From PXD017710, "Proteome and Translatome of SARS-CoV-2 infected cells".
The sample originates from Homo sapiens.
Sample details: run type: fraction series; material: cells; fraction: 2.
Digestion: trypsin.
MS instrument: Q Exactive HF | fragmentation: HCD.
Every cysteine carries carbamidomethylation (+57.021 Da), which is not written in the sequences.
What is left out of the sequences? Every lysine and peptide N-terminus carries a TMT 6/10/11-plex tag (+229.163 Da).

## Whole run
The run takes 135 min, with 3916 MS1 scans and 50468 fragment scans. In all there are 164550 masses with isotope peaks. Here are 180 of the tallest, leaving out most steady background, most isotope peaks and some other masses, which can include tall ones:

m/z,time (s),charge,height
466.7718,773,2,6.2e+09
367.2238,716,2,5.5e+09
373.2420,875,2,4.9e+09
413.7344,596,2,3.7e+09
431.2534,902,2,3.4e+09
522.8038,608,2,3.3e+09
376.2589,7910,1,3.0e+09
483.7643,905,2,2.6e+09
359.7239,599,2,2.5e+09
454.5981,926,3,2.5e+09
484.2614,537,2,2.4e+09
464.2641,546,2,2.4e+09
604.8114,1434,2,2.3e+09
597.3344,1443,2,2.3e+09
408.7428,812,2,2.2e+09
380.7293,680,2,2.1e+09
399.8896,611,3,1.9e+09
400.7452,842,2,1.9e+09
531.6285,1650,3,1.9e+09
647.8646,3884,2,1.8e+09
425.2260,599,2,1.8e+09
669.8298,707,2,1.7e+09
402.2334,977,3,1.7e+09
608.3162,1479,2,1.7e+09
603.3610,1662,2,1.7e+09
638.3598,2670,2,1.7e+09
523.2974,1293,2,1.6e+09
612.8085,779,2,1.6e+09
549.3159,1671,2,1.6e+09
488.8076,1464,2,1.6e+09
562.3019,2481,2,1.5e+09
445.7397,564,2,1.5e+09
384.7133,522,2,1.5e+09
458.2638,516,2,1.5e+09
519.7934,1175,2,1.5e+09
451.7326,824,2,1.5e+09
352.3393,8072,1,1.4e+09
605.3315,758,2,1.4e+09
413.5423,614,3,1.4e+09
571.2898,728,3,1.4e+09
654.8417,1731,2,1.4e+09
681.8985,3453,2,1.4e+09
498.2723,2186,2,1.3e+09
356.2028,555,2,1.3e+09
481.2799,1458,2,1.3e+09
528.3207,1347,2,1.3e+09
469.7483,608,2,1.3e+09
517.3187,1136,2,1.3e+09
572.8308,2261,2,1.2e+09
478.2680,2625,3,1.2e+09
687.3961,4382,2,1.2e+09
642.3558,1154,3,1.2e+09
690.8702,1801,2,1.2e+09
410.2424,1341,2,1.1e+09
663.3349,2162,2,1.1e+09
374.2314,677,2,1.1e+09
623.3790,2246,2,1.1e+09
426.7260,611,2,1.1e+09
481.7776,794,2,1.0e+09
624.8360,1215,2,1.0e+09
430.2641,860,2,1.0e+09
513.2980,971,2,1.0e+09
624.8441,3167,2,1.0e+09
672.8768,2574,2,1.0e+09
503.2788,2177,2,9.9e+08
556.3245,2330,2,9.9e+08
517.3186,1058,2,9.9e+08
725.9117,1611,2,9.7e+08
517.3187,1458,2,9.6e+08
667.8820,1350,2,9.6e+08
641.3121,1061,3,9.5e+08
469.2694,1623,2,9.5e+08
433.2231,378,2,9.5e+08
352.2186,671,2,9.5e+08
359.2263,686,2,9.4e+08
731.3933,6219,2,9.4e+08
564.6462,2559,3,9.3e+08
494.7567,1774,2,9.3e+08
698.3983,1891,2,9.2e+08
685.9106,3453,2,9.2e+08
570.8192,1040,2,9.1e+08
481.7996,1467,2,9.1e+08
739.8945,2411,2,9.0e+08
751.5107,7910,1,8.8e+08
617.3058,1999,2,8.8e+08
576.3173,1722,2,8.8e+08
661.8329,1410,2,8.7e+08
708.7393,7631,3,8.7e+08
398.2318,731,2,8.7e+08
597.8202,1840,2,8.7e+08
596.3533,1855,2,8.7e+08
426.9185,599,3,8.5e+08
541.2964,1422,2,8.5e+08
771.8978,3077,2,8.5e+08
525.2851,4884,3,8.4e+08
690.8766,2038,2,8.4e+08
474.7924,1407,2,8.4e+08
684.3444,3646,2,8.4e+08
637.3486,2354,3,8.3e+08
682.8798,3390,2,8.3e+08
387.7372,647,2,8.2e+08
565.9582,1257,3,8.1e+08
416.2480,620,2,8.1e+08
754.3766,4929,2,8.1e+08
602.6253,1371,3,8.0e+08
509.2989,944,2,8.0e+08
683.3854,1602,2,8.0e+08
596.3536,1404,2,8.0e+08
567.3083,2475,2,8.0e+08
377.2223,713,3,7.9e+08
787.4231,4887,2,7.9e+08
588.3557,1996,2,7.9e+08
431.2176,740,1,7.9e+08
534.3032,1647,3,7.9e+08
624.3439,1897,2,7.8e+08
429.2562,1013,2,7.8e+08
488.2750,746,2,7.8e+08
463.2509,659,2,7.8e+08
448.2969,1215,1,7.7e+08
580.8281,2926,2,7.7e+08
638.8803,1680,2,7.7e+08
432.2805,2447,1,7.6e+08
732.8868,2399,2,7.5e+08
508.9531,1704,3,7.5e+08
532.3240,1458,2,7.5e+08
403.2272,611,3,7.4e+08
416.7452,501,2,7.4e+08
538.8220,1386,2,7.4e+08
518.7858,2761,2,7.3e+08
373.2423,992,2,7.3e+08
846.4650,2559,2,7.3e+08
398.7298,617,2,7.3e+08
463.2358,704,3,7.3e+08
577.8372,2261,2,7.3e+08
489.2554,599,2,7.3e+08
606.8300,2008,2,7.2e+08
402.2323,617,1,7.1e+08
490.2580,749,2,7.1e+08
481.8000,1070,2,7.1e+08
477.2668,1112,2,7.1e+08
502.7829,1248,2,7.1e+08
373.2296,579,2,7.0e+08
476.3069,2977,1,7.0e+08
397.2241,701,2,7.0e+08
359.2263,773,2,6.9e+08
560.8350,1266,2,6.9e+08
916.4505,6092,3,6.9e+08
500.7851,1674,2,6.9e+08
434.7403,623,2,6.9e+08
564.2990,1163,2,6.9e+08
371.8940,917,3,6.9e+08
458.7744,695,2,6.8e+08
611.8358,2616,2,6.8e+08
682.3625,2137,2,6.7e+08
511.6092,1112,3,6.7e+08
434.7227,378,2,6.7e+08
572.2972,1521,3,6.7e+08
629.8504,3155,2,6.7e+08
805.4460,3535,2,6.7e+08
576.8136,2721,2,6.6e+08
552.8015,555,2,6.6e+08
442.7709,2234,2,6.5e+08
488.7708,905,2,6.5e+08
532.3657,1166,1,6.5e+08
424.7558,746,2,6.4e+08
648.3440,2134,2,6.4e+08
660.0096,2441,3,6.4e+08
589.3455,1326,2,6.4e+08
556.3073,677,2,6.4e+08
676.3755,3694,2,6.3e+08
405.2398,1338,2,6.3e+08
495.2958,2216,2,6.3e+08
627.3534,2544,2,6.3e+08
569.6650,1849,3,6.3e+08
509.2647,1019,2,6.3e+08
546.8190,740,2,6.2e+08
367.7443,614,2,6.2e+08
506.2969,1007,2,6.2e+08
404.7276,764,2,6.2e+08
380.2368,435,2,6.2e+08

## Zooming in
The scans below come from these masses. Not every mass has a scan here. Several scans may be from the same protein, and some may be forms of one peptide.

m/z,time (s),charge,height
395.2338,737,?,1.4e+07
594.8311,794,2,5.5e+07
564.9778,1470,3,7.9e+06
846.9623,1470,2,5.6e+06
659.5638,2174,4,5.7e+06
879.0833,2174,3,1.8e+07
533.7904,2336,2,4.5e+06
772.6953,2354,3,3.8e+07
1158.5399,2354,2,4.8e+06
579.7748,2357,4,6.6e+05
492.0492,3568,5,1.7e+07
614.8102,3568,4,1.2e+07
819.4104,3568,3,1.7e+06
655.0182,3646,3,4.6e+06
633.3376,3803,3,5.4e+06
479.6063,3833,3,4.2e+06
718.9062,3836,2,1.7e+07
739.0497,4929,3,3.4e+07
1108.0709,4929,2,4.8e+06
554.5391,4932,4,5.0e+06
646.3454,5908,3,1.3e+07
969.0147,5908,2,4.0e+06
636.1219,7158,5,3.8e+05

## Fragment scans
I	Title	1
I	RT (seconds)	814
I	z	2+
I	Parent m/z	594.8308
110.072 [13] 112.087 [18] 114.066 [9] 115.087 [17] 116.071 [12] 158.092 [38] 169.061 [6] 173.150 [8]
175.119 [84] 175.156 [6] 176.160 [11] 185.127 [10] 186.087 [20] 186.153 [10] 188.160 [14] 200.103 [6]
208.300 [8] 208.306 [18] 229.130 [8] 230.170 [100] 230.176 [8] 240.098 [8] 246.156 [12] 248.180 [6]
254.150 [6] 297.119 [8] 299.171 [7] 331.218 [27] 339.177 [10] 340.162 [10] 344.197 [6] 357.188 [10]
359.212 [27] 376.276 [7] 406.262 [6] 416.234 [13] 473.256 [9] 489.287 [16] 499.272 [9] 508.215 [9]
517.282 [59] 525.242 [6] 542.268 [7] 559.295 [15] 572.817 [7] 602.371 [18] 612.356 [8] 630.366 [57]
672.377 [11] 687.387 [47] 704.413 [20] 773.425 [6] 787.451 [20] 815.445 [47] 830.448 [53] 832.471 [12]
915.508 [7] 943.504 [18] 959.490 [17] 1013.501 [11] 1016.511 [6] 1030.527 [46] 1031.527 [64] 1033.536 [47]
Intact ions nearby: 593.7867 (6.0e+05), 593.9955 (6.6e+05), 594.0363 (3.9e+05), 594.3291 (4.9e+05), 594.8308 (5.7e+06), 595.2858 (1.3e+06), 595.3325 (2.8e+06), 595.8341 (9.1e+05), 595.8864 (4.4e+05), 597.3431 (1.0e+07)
Peptide call: EGTLGQQAR
Match confidence: near certain, 99%
From: FHF complex subunit HOOK-interacting protein 1B (FHIP1B, Q8N612)
Ions assigned: imm. R-NH3 112.087, y1-NH3 158.092, y1 175.119, internal GQ 186.087, internal QA 200.103, y2-NH3 229.130, whole tag 230.170, y2 246.156, internal LGQ 299.171, a1 331.218, y3-NH3 357.188, b1 359.212, b2 416.234, a3 489.287, b3-H2O 499.272, b3 517.282, y5-NH3 542.268, y5 559.295, a4 602.371, b4-H2O 612.356, b4 630.366, y6 672.377, b5 687.387, y7 773.425, a6 787.451, b6 815.445, y8 830.448, a7 915.508, b7 943.504

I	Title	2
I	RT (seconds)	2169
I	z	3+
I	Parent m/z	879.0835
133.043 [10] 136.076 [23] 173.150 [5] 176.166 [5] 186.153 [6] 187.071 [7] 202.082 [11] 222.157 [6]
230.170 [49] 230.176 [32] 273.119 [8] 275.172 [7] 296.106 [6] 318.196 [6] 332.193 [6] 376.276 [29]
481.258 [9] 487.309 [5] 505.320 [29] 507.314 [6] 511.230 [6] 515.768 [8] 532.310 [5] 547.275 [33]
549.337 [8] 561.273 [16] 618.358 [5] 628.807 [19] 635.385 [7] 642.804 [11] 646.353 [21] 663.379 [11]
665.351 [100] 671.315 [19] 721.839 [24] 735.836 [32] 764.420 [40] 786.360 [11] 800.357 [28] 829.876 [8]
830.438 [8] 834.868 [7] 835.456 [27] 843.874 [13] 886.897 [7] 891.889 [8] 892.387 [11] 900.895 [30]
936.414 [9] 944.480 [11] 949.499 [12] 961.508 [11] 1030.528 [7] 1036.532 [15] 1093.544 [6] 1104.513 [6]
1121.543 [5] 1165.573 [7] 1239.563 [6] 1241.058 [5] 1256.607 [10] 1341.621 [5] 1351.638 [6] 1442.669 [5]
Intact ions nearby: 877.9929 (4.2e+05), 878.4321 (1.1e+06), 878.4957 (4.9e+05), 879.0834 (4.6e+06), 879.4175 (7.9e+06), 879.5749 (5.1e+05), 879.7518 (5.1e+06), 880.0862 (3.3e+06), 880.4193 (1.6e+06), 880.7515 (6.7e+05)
Peptide call: YRNPSNCYGEESNAVCEK
Match confidence: near certain, 99%
From: Alpha-2-macroglobulin (A2M, Q7SIH1, Bos taurus), a common contaminant
Ions assigned: imm. C(cam) 133.043, imm. Y 136.076, internal GE 187.071, internal SN 202.082, whole tag 230.170, internal SNA 273.119, b2++ 275.172, b3++ 332.193, y1 376.276, b6++ 481.258, y2-H2O 487.309, y2 505.320, b2-NH3 532.310, b2 549.337, b7++ 561.273, a3 635.385, b8++ 642.804, b3-NH3 646.353, b3 663.379, y3 665.351, b9++ 671.315, b10++ 735.836, y4 764.420, b11++ 800.357, b5-NH3 830.438, b12-H2O++ 834.868, y5 835.456, b12++ 843.874, b13-H2O++ 891.889, b13-NH3++ 892.387, b13++ 900.895, b14++ 936.414, b6-NH3 944.480, y6 949.499, b6 961.508, y7 1036.532, a7 1093.544, b7-NH3 1104.513, b7 1121.543, y8 1165.573, b9 1341.621, y10 1351.638

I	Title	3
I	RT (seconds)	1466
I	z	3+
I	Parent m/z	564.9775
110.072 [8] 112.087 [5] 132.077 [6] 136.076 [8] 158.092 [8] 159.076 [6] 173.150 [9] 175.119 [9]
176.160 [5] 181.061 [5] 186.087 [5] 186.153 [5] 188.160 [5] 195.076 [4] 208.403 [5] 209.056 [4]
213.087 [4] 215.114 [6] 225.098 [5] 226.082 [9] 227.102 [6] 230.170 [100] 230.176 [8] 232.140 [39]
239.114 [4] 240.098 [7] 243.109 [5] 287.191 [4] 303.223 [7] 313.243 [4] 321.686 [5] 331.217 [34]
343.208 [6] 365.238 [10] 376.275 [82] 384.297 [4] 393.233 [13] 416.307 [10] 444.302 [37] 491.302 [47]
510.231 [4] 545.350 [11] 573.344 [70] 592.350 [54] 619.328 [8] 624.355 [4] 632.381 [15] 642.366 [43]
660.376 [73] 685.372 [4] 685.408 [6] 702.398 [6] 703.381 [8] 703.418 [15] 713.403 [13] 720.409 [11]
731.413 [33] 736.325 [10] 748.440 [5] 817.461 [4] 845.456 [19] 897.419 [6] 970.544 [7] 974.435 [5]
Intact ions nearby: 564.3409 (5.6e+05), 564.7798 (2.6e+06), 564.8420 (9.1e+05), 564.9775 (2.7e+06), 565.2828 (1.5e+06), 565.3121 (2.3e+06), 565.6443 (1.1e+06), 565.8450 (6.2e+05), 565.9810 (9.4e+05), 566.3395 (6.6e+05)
Peptide call: TIESANQQTDK
Match confidence: near certain, 99%
From: Signal recognition particle subunit SRP72 (SRP72, O76094)
Ions assigned: internal AN-CO 158.092, internal SA 159.076, internal AN 186.087, internal NQ-CO 215.114, whole tag 230.170, internal NQ 243.109, a1 303.223, b1 331.217, y1 376.275, a2 416.307, b2 444.302, y2 491.302, a3 545.350, b3 573.344, y3 592.350, a4 632.381, b4-H2O 642.366, b4 660.376, y4-H2O 702.398, y4-NH3 703.381, a5 703.418, b5-H2O 713.403, y4 720.409, b5 731.413, a6 817.461, b6 845.456
Probable second peptide in the scan: YPEYDGR (2+, m/z 564.78): y1 175.119, y2 232.140, y4 510.231, b3 619.328, y6 736.325, b5 897.419

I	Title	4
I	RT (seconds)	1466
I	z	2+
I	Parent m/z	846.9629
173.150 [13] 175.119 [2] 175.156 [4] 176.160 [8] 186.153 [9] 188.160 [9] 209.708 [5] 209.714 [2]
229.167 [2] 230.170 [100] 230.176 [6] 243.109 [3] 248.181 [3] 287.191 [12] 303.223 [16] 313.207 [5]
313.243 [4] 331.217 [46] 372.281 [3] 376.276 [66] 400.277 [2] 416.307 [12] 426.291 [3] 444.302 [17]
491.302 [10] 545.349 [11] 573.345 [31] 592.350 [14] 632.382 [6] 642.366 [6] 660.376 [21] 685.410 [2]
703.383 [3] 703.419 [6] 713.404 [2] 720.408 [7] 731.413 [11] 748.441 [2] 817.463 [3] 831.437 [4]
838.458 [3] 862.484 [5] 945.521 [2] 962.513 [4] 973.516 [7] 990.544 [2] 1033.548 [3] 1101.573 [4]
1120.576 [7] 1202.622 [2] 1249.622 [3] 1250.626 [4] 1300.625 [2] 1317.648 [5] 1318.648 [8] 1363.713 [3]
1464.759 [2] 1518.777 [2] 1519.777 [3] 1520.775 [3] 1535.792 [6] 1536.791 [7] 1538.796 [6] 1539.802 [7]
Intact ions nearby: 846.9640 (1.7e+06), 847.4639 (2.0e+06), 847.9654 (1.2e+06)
Same neutral mass as scan 3, at another charge and at about the same time. Recurring here: scan 3's b2, b3, b4, b5, y1, y2, y3 and y4.
Peptide call: TIESANQQTDK
Match confidence: near certain, 99%
From: Signal recognition particle subunit SRP72 (SRP72, O76094)
Ions assigned: whole tag 230.170, internal NQ 243.109, a1 303.223, b1 331.217, y1 376.276, a2 416.307, b2-H2O 426.291, b2 444.302, y2 491.302, a3 545.349, b3 573.345, y3 592.350, a4 632.382, b4-H2O 642.366, b4 660.376, y4-NH3 703.383, a5 703.419, b5-H2O 713.404, y4 720.408, b5 731.413, y5-NH3 831.437, a7 945.521, y6 962.513, b7 973.516, y7 1033.548, b8 1101.573, y8 1120.576, b9 1202.622, y9 1249.622, y9 isotope 1250.626, b10-NH3 1300.625, b10 1317.648, b10 isotope 1318.648

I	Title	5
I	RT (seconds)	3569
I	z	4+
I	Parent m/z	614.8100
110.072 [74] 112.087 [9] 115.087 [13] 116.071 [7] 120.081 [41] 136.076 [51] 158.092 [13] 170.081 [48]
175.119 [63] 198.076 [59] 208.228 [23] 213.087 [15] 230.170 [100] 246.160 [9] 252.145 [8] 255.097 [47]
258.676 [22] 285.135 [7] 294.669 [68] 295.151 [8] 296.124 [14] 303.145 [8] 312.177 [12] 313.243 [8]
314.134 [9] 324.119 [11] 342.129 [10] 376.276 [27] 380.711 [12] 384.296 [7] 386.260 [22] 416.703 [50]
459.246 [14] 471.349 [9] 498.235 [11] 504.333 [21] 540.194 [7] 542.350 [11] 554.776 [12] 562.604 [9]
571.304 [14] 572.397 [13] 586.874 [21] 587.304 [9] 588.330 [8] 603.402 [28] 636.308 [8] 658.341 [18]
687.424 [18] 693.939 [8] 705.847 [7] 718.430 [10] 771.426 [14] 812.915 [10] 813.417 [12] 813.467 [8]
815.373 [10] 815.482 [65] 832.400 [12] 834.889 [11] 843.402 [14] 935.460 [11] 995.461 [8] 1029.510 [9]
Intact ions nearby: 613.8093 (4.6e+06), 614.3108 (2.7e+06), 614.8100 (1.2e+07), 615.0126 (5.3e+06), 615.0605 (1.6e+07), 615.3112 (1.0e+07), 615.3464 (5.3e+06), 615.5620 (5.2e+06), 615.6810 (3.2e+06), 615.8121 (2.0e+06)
Peptide call: RSDEDYLYREELAQFHR
Match confidence: near certain, 99%
From: NADPH--cytochrome P450 reductase (POR, P16435)
Ions assigned: imm. H 110.072, imm. R-NH3 112.087, imm. F 120.081, imm. Y 136.076, y1-NH3 158.092, y1 175.119, whole tag 230.170, internal FH 285.135, b3++ 294.669, y2-NH3 295.151, y2 312.177, b5++ 416.703, y3 459.246, b6++ 498.235, b7++ 554.776, b11+++ 562.604, b3-NH3 571.304, y4 587.304, b3 588.330, b8++ 636.308, y5 658.341, b9-NH3++ 705.847, y6 771.426, y12++ 812.915, y12++ isotope 813.417, b5-NH3 815.373, b5 832.400, b11-NH3++ 834.889, b11++ 843.402, b13++ 935.460, b6 995.461, y8 1029.510

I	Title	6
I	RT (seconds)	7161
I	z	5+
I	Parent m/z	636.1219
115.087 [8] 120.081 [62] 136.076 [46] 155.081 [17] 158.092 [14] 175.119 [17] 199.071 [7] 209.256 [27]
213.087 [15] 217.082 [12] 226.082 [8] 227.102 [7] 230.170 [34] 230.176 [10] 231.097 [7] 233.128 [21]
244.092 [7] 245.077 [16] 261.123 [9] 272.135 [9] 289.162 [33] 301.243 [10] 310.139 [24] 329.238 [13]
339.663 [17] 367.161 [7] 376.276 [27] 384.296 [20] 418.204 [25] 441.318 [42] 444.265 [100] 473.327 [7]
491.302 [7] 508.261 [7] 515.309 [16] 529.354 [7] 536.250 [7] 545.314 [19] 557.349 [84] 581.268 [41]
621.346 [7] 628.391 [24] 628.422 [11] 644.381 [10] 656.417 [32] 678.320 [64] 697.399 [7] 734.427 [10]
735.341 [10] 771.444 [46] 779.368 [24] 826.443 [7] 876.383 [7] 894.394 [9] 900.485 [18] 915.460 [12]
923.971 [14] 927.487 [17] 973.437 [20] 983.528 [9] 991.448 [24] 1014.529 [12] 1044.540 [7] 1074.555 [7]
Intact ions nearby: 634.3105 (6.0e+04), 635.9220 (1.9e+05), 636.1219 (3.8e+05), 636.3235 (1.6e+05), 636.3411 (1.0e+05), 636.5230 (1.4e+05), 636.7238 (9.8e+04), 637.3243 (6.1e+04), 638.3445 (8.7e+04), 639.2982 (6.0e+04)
Peptide call: VDLVDENFTELRGEIAGPPDTPYEGGR picked at isotope +1
Match confidence: near certain, 99%
From: Ubiquitin-conjugating enzyme E2 K (UBE2K, P61086)
Ions assigned: imm. F 120.081, imm. Y 136.076, internal GP 155.081, y1-NH3 158.092, y1 175.119, internal DT-H2O 199.071, internal PD 213.087, internal DT 217.082, internal EN-H2O 226.082, whole tag 230.170, internal TE 231.097, internal PY-CO 233.128, internal EN 244.092, internal DE 245.077, internal PY 261.123, y3-NH3 272.135, y3 289.162, a1 301.243, internal PPD 310.139, b1 329.238, y6++ 339.663, internal GPPD 367.161, y4 418.204, b2 444.265, a3 529.354, b3 557.349, y5 581.268, a4 628.422, b4 656.417, y6 678.320, b5 771.444, y7 779.368, y8-H2O 876.383, y8 894.394, b6 900.485, b14-NH3++ 915.460, b14++ 923.971, y9-H2O 973.437, y9 991.448, b7 1014.529, b17++ 1044.540

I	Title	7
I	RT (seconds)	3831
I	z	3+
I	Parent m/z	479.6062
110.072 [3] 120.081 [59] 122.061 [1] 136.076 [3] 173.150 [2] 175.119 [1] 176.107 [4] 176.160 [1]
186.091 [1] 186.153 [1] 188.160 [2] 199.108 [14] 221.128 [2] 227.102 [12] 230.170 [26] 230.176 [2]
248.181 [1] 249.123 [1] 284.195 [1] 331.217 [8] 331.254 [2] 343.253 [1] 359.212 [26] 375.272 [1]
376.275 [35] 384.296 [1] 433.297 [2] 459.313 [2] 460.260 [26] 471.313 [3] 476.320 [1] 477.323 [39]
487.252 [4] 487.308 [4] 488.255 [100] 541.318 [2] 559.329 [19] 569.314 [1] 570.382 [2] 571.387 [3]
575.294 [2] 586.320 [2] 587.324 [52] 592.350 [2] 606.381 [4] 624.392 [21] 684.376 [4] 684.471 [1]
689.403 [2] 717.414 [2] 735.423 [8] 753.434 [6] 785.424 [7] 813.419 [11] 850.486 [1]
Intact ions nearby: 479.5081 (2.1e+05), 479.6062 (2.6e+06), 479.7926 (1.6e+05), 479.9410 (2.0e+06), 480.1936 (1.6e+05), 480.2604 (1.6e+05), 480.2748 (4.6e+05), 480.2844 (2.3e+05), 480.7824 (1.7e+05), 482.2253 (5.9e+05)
Peptide call: EEVPEFTK
Match confidence: near certain, 99%
From: NADPH--cytochrome P450 reductase (POR, P16435)
Ions assigned: imm. F 120.081, internal PE-CO 199.108, internal FT-CO 221.128, internal PE 227.102, whole tag 230.170, internal FT 249.123, a1 331.217, b1 359.212, y1 376.275, y2-H2O 459.313, a2 460.260, y2 477.323, b2 488.255, a3 559.329, b3-H2O 569.314, b3 587.324, y3-H2O 606.381, y3 624.392, b4 684.376, y4-H2O 735.423, y4 753.434, a5 785.424, b5 813.419, y5 850.486

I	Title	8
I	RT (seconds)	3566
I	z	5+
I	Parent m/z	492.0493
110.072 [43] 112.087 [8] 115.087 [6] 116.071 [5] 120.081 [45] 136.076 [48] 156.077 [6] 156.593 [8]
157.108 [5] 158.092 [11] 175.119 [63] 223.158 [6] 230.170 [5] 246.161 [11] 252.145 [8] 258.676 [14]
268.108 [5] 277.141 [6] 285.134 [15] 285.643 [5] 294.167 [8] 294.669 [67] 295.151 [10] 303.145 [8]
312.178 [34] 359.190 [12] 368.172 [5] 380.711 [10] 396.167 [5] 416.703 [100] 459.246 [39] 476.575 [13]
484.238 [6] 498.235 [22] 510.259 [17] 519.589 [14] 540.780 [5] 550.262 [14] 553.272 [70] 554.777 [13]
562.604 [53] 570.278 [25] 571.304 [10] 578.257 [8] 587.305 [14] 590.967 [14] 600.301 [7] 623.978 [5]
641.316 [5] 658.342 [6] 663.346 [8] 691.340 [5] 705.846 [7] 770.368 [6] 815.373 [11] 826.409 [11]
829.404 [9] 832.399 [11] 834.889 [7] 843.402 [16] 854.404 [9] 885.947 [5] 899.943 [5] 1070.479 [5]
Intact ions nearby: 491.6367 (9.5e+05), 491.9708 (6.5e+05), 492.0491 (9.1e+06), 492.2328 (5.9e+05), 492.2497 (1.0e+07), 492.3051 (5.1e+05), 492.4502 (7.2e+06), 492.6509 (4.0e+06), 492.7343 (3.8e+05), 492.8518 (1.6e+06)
The same neutral mass as scan 5, at another charge and at about the same time. The peaks in common include that scan's b7++, b11++, b11+++, y1, y2, y3, y4 and y5.
Peptide call: RSDEDYLYREELAQFHR
Match confidence: near certain, 99%
From: NADPH--cytochrome P450 reductase (POR, P16435)
Ions assigned: imm. H 110.072, imm. R-NH3 112.087, imm. F 120.081, imm. Y 136.076, y2++ 156.593, y1-H2O 157.108, y1-NH3 158.092, y1 175.119, whole tag 230.170, internal FH 285.134, y4-NH3++ 285.643, y2-H2O 294.167, b3++ 294.669, y2-NH3 295.151, y2 312.178, b4++ 359.190, b5++ 416.703, y3 459.246, b9+++ 476.575, b6++ 498.235, b10+++ 519.589, b7++ 554.777, b11+++ 562.604, y4-NH3 570.278, b3-NH3 571.304, internal YREE 578.257, y4 587.305, b12+++ 600.301, b13+++ 623.978, y5-NH3 641.316, y5 658.342, b9-NH3++ 705.846, b10-NH3++ 770.368, b5-NH3 815.373, b5 832.399, b11-NH3++ 834.889, b11++ 843.402, b12++ 899.943

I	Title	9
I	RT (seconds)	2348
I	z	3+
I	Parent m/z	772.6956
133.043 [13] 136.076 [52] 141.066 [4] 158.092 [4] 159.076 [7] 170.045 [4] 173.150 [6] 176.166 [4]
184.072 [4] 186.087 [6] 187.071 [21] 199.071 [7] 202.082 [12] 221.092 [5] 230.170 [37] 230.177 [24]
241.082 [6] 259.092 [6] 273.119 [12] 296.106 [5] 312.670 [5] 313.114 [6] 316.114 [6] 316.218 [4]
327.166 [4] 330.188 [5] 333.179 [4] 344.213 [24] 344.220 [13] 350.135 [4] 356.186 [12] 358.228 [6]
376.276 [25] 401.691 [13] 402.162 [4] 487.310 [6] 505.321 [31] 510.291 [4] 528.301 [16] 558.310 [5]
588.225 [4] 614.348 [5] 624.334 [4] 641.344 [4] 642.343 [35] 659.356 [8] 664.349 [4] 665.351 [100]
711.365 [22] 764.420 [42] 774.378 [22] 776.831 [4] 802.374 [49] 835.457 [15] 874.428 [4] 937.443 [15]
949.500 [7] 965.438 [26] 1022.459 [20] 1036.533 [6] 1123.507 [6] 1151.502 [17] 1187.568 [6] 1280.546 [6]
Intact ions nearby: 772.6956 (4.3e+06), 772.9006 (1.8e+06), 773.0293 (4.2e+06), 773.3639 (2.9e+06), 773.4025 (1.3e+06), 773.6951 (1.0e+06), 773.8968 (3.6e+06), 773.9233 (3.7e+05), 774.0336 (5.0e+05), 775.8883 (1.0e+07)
Compared with scan 2, this peptide measures about 319.16 Da lighter. The peaks in common include that scan's y1, y2, y3, y4, y5, y6 and y7. Shifted by that mass: that scan's b3 to 344.213 (b1 here), b6 to 642.343 (b4 here), b7 to 802.374 (b5 here), b9 to 1022.459 (b7 here).
Peptide call: NPSNCYGEESNAVCEK
Match confidence: near certain, 99%
From: Alpha-2-macroglobulin (A2M, Q7SIH1, Bos taurus), a common contaminant
Ions assigned: imm. C(cam) 133.043, imm. Y 136.076, internal NA-CO 158.092, internal GE-CO 159.076, internal SN-H2O 184.072, internal NA 186.087, internal GE 187.071, internal SN 202.082, internal YG 221.092, whole tag 230.170, internal EE-H2O 241.082, internal EE 259.092, internal SNA 273.119, internal GEE 316.114, a1 316.218, y3++ 333.179, b1 344.213, internal YGE 350.135, y1 376.276, internal ESNA 402.162, y2-H2O 487.310, y2 505.321, b3-H2O 510.291, b3 528.301, a4 614.348, b4-H2O 624.334, b4 642.343, y3 665.351, y4 764.420, a5 774.378, b5 802.374, y5 835.457, a6 937.443, y6 949.500, b6 965.438, b7 1022.459, y7 1036.533, a8 1123.507, b8 1151.502, b9 1280.546

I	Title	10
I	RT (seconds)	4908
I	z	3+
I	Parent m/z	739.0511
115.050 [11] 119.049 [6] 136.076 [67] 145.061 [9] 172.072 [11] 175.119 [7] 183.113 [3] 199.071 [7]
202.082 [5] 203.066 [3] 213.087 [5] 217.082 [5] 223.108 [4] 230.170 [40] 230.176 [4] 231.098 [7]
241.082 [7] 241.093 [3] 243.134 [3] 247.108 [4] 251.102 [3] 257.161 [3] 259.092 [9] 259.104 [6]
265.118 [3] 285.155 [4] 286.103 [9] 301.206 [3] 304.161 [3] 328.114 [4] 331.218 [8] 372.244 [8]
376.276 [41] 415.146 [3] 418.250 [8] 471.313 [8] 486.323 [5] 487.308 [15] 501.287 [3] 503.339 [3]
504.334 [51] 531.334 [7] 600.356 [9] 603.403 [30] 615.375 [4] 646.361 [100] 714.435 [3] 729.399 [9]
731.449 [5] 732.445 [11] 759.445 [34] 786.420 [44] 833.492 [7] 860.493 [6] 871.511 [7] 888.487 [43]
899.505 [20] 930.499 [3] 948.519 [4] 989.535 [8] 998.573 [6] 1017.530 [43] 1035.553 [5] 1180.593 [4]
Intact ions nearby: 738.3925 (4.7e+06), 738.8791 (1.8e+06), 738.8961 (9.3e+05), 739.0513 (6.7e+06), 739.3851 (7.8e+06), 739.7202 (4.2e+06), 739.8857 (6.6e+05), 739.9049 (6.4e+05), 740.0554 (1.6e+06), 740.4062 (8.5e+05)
Peptide call: TSLDIEEYSDTEVQK
Match confidence: near certain, 99%
From: Thiopurine S-methyltransferase (TPMT, P51580)
Ions assigned: imm. Y 136.076, internal DT-H2O 199.071, internal SD 203.066, internal TE-H2O 213.087, internal DT 217.082, internal YS-CO 223.108, whole tag 230.170, internal TE 231.098, internal EE-H2O 241.082, internal IE 243.134, internal YS 251.102, internal EE 259.092, b1 331.218, y1 376.276, b2 418.250, y2-H2O 486.323, y2-NH3 487.308, a3 503.339, y2 504.334, b3 531.334, y3 603.403, b4 646.361, y4-H2O 714.435, a5 731.449, y4 732.445, b5 759.445, y5 833.492, a6 860.493, b6 888.487, y6 948.519, a7 989.535, b7 1017.530, y7 1035.553, b8 1180.593

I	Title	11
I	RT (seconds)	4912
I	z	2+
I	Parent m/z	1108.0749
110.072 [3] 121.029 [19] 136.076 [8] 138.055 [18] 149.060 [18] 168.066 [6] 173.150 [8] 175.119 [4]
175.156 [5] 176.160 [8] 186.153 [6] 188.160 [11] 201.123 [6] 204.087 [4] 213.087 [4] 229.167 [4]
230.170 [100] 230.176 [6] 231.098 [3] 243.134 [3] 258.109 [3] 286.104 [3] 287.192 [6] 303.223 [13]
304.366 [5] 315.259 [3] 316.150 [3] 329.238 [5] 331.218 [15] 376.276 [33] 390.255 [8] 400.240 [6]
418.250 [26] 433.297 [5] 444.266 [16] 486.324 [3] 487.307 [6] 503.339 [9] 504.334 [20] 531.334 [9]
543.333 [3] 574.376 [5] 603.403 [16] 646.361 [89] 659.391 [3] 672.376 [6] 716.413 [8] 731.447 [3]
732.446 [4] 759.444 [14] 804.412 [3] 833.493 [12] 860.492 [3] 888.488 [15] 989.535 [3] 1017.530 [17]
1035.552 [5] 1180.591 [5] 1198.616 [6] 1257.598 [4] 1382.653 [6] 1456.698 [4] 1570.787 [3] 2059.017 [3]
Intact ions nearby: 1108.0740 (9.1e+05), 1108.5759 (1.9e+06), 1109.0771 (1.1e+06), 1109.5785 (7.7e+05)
Same neutral mass as scan 10, at another charge and at about the same time. Recurring here: scan 10's b7, b8, y1, y2, y3, y4, y5 and y7.
Peptide call: TSLDIEEYSDTEVQK
Match confidence: near certain, 99%
From: Thiopurine S-methyltransferase (TPMT, P51580)
Ions assigned: imm. Y 136.076, internal SL 201.123, internal TE-H2O 213.087, whole tag 230.170, internal TE 231.098, internal IE 243.134, a1 303.223, internal SLD 316.150, b1 331.218, y1 376.276, a2 390.255, b2-H2O 400.240, b2 418.250, y2-H2O 486.324, y2-NH3 487.307, a3 503.339, y2 504.334, b3 531.334, y3 603.403, b4 646.361, a5 731.447, y4 732.446, b5 759.444, y5 833.493, a6 860.492, b6 888.488, a7 989.535, b7 1017.530, y7 1035.552, b8 1180.591, y8 1198.616, b10 1382.653, y10 1456.698

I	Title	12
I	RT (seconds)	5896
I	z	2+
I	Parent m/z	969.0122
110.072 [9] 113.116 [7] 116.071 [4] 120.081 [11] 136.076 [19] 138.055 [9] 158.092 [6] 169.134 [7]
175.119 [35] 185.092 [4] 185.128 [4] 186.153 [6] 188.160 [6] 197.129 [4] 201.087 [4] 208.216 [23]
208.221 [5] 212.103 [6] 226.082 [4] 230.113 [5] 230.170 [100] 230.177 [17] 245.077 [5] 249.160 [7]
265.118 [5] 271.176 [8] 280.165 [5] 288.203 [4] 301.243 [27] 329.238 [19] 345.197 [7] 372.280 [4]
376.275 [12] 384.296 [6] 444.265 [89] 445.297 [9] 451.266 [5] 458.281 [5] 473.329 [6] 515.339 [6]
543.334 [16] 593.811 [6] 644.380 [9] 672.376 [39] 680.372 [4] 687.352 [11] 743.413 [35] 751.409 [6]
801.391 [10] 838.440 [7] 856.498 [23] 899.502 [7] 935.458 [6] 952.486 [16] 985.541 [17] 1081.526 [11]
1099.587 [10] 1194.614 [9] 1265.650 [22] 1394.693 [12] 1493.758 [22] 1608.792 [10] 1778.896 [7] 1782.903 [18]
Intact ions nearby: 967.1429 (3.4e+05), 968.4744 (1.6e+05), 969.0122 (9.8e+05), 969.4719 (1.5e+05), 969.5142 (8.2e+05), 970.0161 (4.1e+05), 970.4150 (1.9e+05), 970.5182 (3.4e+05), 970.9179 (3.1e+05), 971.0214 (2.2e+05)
Peptide call: VDVEALENSAGATYIR
Match confidence: near certain, 99%
From: Signal recognition particle subunit SRP72 (SRP72, O76094)
Ions assigned: imm. Y 136.076, y1-NH3 158.092, y1 175.119, internal AL 185.128, internal EA 201.087, internal GAT-H2O 212.103, internal GAT 230.113, whole tag 230.170, internal TY 265.118, y2-NH3 271.176, y2 288.203, a1 301.243, b1 329.238, b2 444.265, y3 451.266, a3 515.339, b3 543.334, a4 644.380, b4 672.376, y6 680.372, b5 743.413, y7 751.409, y8 838.440, b6 856.498, y9-NH3 935.458, y9 952.486, b7 985.541, y10 1081.526, b8 1099.587, y11 1194.614, y12 1265.650, y13 1394.693, y14 1493.758, y15 1608.792

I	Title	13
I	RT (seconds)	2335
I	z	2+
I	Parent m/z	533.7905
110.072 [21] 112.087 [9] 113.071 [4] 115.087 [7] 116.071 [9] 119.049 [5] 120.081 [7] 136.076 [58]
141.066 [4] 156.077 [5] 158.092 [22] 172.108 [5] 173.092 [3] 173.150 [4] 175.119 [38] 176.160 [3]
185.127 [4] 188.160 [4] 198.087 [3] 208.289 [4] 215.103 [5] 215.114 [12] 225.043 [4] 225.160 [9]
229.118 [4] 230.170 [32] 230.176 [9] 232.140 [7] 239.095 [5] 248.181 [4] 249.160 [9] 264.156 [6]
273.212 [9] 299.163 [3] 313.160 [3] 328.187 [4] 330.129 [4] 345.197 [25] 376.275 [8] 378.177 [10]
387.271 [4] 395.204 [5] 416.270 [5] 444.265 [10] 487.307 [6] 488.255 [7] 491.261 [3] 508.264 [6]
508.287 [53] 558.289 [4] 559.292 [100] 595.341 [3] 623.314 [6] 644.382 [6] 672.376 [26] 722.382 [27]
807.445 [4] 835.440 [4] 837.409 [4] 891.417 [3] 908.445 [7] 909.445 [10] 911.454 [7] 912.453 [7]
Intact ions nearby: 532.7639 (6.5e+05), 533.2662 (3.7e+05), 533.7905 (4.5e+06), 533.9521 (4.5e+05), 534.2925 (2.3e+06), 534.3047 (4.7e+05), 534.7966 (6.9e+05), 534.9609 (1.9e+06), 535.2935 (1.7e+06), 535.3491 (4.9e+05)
Peptide call: DVDLYGR
Match confidence: near certain, 99%
From: FHF complex subunit HOOK-interacting protein 1B (FHIP1B, Q8N612)
Ions assigned: imm. R-NH3 112.087, imm. Y 136.076, y1-NH3 158.092, y1 175.119, internal VD 215.103, y2-NH3 215.114, internal DL 229.118, whole tag 230.170, y2 232.140, internal VDL 328.187, b1 345.197, y3-NH3 378.177, y3 395.204, a2 416.270, b2 444.265, y4-NH3 491.261, y4 508.287, b3 559.292, y5 623.314, a4 644.382, b4 672.376, y6 722.382, a5 807.445, b5 835.440

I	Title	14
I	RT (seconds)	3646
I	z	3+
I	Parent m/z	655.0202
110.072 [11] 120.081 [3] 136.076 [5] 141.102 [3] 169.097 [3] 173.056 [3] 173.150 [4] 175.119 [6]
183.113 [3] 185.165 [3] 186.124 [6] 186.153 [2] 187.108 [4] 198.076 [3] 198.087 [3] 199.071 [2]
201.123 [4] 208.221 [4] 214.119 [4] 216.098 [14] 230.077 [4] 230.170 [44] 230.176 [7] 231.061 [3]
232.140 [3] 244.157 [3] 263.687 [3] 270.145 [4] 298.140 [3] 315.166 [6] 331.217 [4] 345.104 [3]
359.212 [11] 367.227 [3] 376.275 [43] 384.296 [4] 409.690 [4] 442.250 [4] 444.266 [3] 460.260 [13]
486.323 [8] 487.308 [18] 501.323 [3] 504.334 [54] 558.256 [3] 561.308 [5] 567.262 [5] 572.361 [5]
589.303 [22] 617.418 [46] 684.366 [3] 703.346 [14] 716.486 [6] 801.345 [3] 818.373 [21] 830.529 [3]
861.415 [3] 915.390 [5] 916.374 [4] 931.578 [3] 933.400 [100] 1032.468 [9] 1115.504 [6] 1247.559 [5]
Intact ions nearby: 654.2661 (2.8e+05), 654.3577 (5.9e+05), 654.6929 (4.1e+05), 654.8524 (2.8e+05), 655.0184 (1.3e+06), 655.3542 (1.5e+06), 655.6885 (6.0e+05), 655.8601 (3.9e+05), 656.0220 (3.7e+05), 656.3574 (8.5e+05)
Peptide call: ETENDDVTNVIQK
Match confidence: near certain, 99%
From: Importin-8 (IPO8, O15397)
Ions assigned: internal VT-H2O 183.113, internal NV-CO 186.124, internal TN-H2O 198.087, internal VT 201.123, internal NV 214.119, internal TN 216.098, internal ND 230.077, whole tag 230.170, internal DD 231.061, y2-NH3++ 244.157, internal VTN 315.166, a1 331.217, internal NDD 345.104, b1 359.212, y1 376.275, b2-H2O 442.250, b2 460.260, y2-H2O 486.323, y2-NH3 487.308, y2 504.334, a3 561.308, b3 589.303, y3 617.418, b4 703.346, y4 716.486, b5-NH3 801.345, b5 818.373, y5 830.529, b6-H2O 915.390, b6-NH3 916.374, y6 931.578, b6 933.400, b7 1032.468, b8-H2O 1115.504, b9 1247.559

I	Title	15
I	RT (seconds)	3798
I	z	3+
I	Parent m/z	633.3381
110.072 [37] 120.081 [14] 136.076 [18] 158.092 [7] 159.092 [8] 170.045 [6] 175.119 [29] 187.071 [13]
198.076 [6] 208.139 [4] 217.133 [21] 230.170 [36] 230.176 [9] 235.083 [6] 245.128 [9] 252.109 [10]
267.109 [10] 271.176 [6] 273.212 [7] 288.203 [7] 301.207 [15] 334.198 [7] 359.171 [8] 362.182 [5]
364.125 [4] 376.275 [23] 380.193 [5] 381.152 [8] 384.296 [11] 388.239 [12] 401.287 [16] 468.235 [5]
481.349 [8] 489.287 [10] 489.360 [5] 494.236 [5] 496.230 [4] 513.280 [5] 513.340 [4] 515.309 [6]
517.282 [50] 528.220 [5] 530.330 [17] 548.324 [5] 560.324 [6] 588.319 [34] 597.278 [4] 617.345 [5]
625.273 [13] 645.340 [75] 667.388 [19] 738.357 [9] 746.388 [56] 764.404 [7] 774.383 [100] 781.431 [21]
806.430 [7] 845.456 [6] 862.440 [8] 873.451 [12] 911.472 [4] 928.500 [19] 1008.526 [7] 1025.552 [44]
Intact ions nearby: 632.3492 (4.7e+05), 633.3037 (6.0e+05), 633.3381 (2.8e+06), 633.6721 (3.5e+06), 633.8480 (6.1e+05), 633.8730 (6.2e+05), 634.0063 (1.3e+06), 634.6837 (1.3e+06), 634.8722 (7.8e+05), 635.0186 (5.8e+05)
Peptide call: ASEAGEVPFNHEILR
Match confidence: near certain, 99%
From: COP9 signalosome complex subunit 6 (COPS6, Q7L5N1)
Ions assigned: imm. H 110.072, imm. F 120.081, y1-NH3 158.092, y1 175.119, internal GE 187.071, internal PF-CO 217.133, whole tag 230.170, internal PF 245.128, internal NH 252.109, internal HE 267.109, y2-NH3 271.176, a1 273.212, y2 288.203, b1 301.207, y5++ 334.198, internal PFN 359.171, internal HEI-H2O 362.182, internal HEI 380.193, internal NHE 381.152, b2 388.239, y3 401.287, a3 489.287, internal NHEI 494.236, internal PFNH 496.230, y8++ 513.280, b3 517.282, internal FNHE 528.220, y4 530.330, a4 560.324, b4 588.319, a5 617.345, internal PFNHE 625.273, b5 645.340, y5 667.388, internal PFNHEI 738.357, a6 746.388, y6-NH3 764.404, b6 774.383, y6 781.431, a7 845.456, b14++ 862.440, b7 873.451, y7-NH3 911.472, y7 928.500, y8-NH3 1008.526, y8 1025.552

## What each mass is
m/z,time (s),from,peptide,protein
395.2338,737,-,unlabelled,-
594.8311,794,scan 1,EGTLGQQAR,FHIP1B
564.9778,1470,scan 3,TIESANQQTDK,SRP72
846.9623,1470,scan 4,TIESANQQTDK,SRP72
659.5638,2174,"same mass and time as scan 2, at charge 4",YRNPSNCYGEESNAVCEK,"A2M of Bos taurus, a contaminant"
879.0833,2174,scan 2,YRNPSNCYGEESNAVCEK,"A2M of Bos taurus, a contaminant"
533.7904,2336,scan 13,DVDLYGR,FHIP1B
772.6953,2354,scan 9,NPSNCYGEESNAVCEK,"A2M of Bos taurus, a contaminant"
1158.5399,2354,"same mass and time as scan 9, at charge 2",NPSNCYGEESNAVCEK,"A2M of Bos taurus, a contaminant"
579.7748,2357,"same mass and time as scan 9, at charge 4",NPSNCYGEESNAVCEK,"A2M of Bos taurus, a contaminant"
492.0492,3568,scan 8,RSDEDYLYREELAQFHR,POR
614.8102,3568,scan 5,RSDEDYLYREELAQFHR,POR
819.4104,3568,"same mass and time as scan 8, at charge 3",RSDEDYLYREELAQFHR,POR
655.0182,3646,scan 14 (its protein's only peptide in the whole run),ETENDDVTNVIQK,IPO8 (rests on one peptide)
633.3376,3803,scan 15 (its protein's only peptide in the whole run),ASEAGEVPFNHEILR,COPS6 (rests on one peptide)
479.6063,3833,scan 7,EEVPEFTK,POR
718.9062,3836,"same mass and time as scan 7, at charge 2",EEVPEFTK,POR
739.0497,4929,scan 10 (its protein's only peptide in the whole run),TSLDIEEYSDTEVQK,TPMT (rests on one peptide)
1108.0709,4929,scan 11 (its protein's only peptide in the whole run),TSLDIEEYSDTEVQK,TPMT (rests on one peptide)
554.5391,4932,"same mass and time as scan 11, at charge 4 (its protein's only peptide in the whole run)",TSLDIEEYSDTEVQK,TPMT (rests on one peptide)
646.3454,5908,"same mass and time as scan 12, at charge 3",VDVEALENSAGATYIR,SRP72
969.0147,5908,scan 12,VDVEALENSAGATYIR,SRP72
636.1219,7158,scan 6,VDLVDENFTELRGEIAGPPDTPYEGGR picked at isotope +1,UBE2K

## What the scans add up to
- Scans 1 and 13: 2 peptides of FHF complex subunit HOOK-interacting protein 1B (FHIP1B, Q8N612). These scans cover residues 223-231 and 442-448 of its 972 residues.
- Scans 2 and 9: 2 peptides of Alpha-2-macroglobulin (A2M, Q7SIH1, Bos taurus), a common contaminant. These scans cover residues 272-289 of its 1510 residues.
- Scans 3, 4 and 12: 2 peptides of Signal recognition particle subunit SRP72 (SRP72, O76094). These scans cover residues 100-110 and 516-531 of its 671 residues.
- Scans 5, 7 and 8: 2 peptides of NADPH--cytochrome P450 reductase (POR, P16435). These scans cover residues 49-56 and 568-584 of its 677 residues.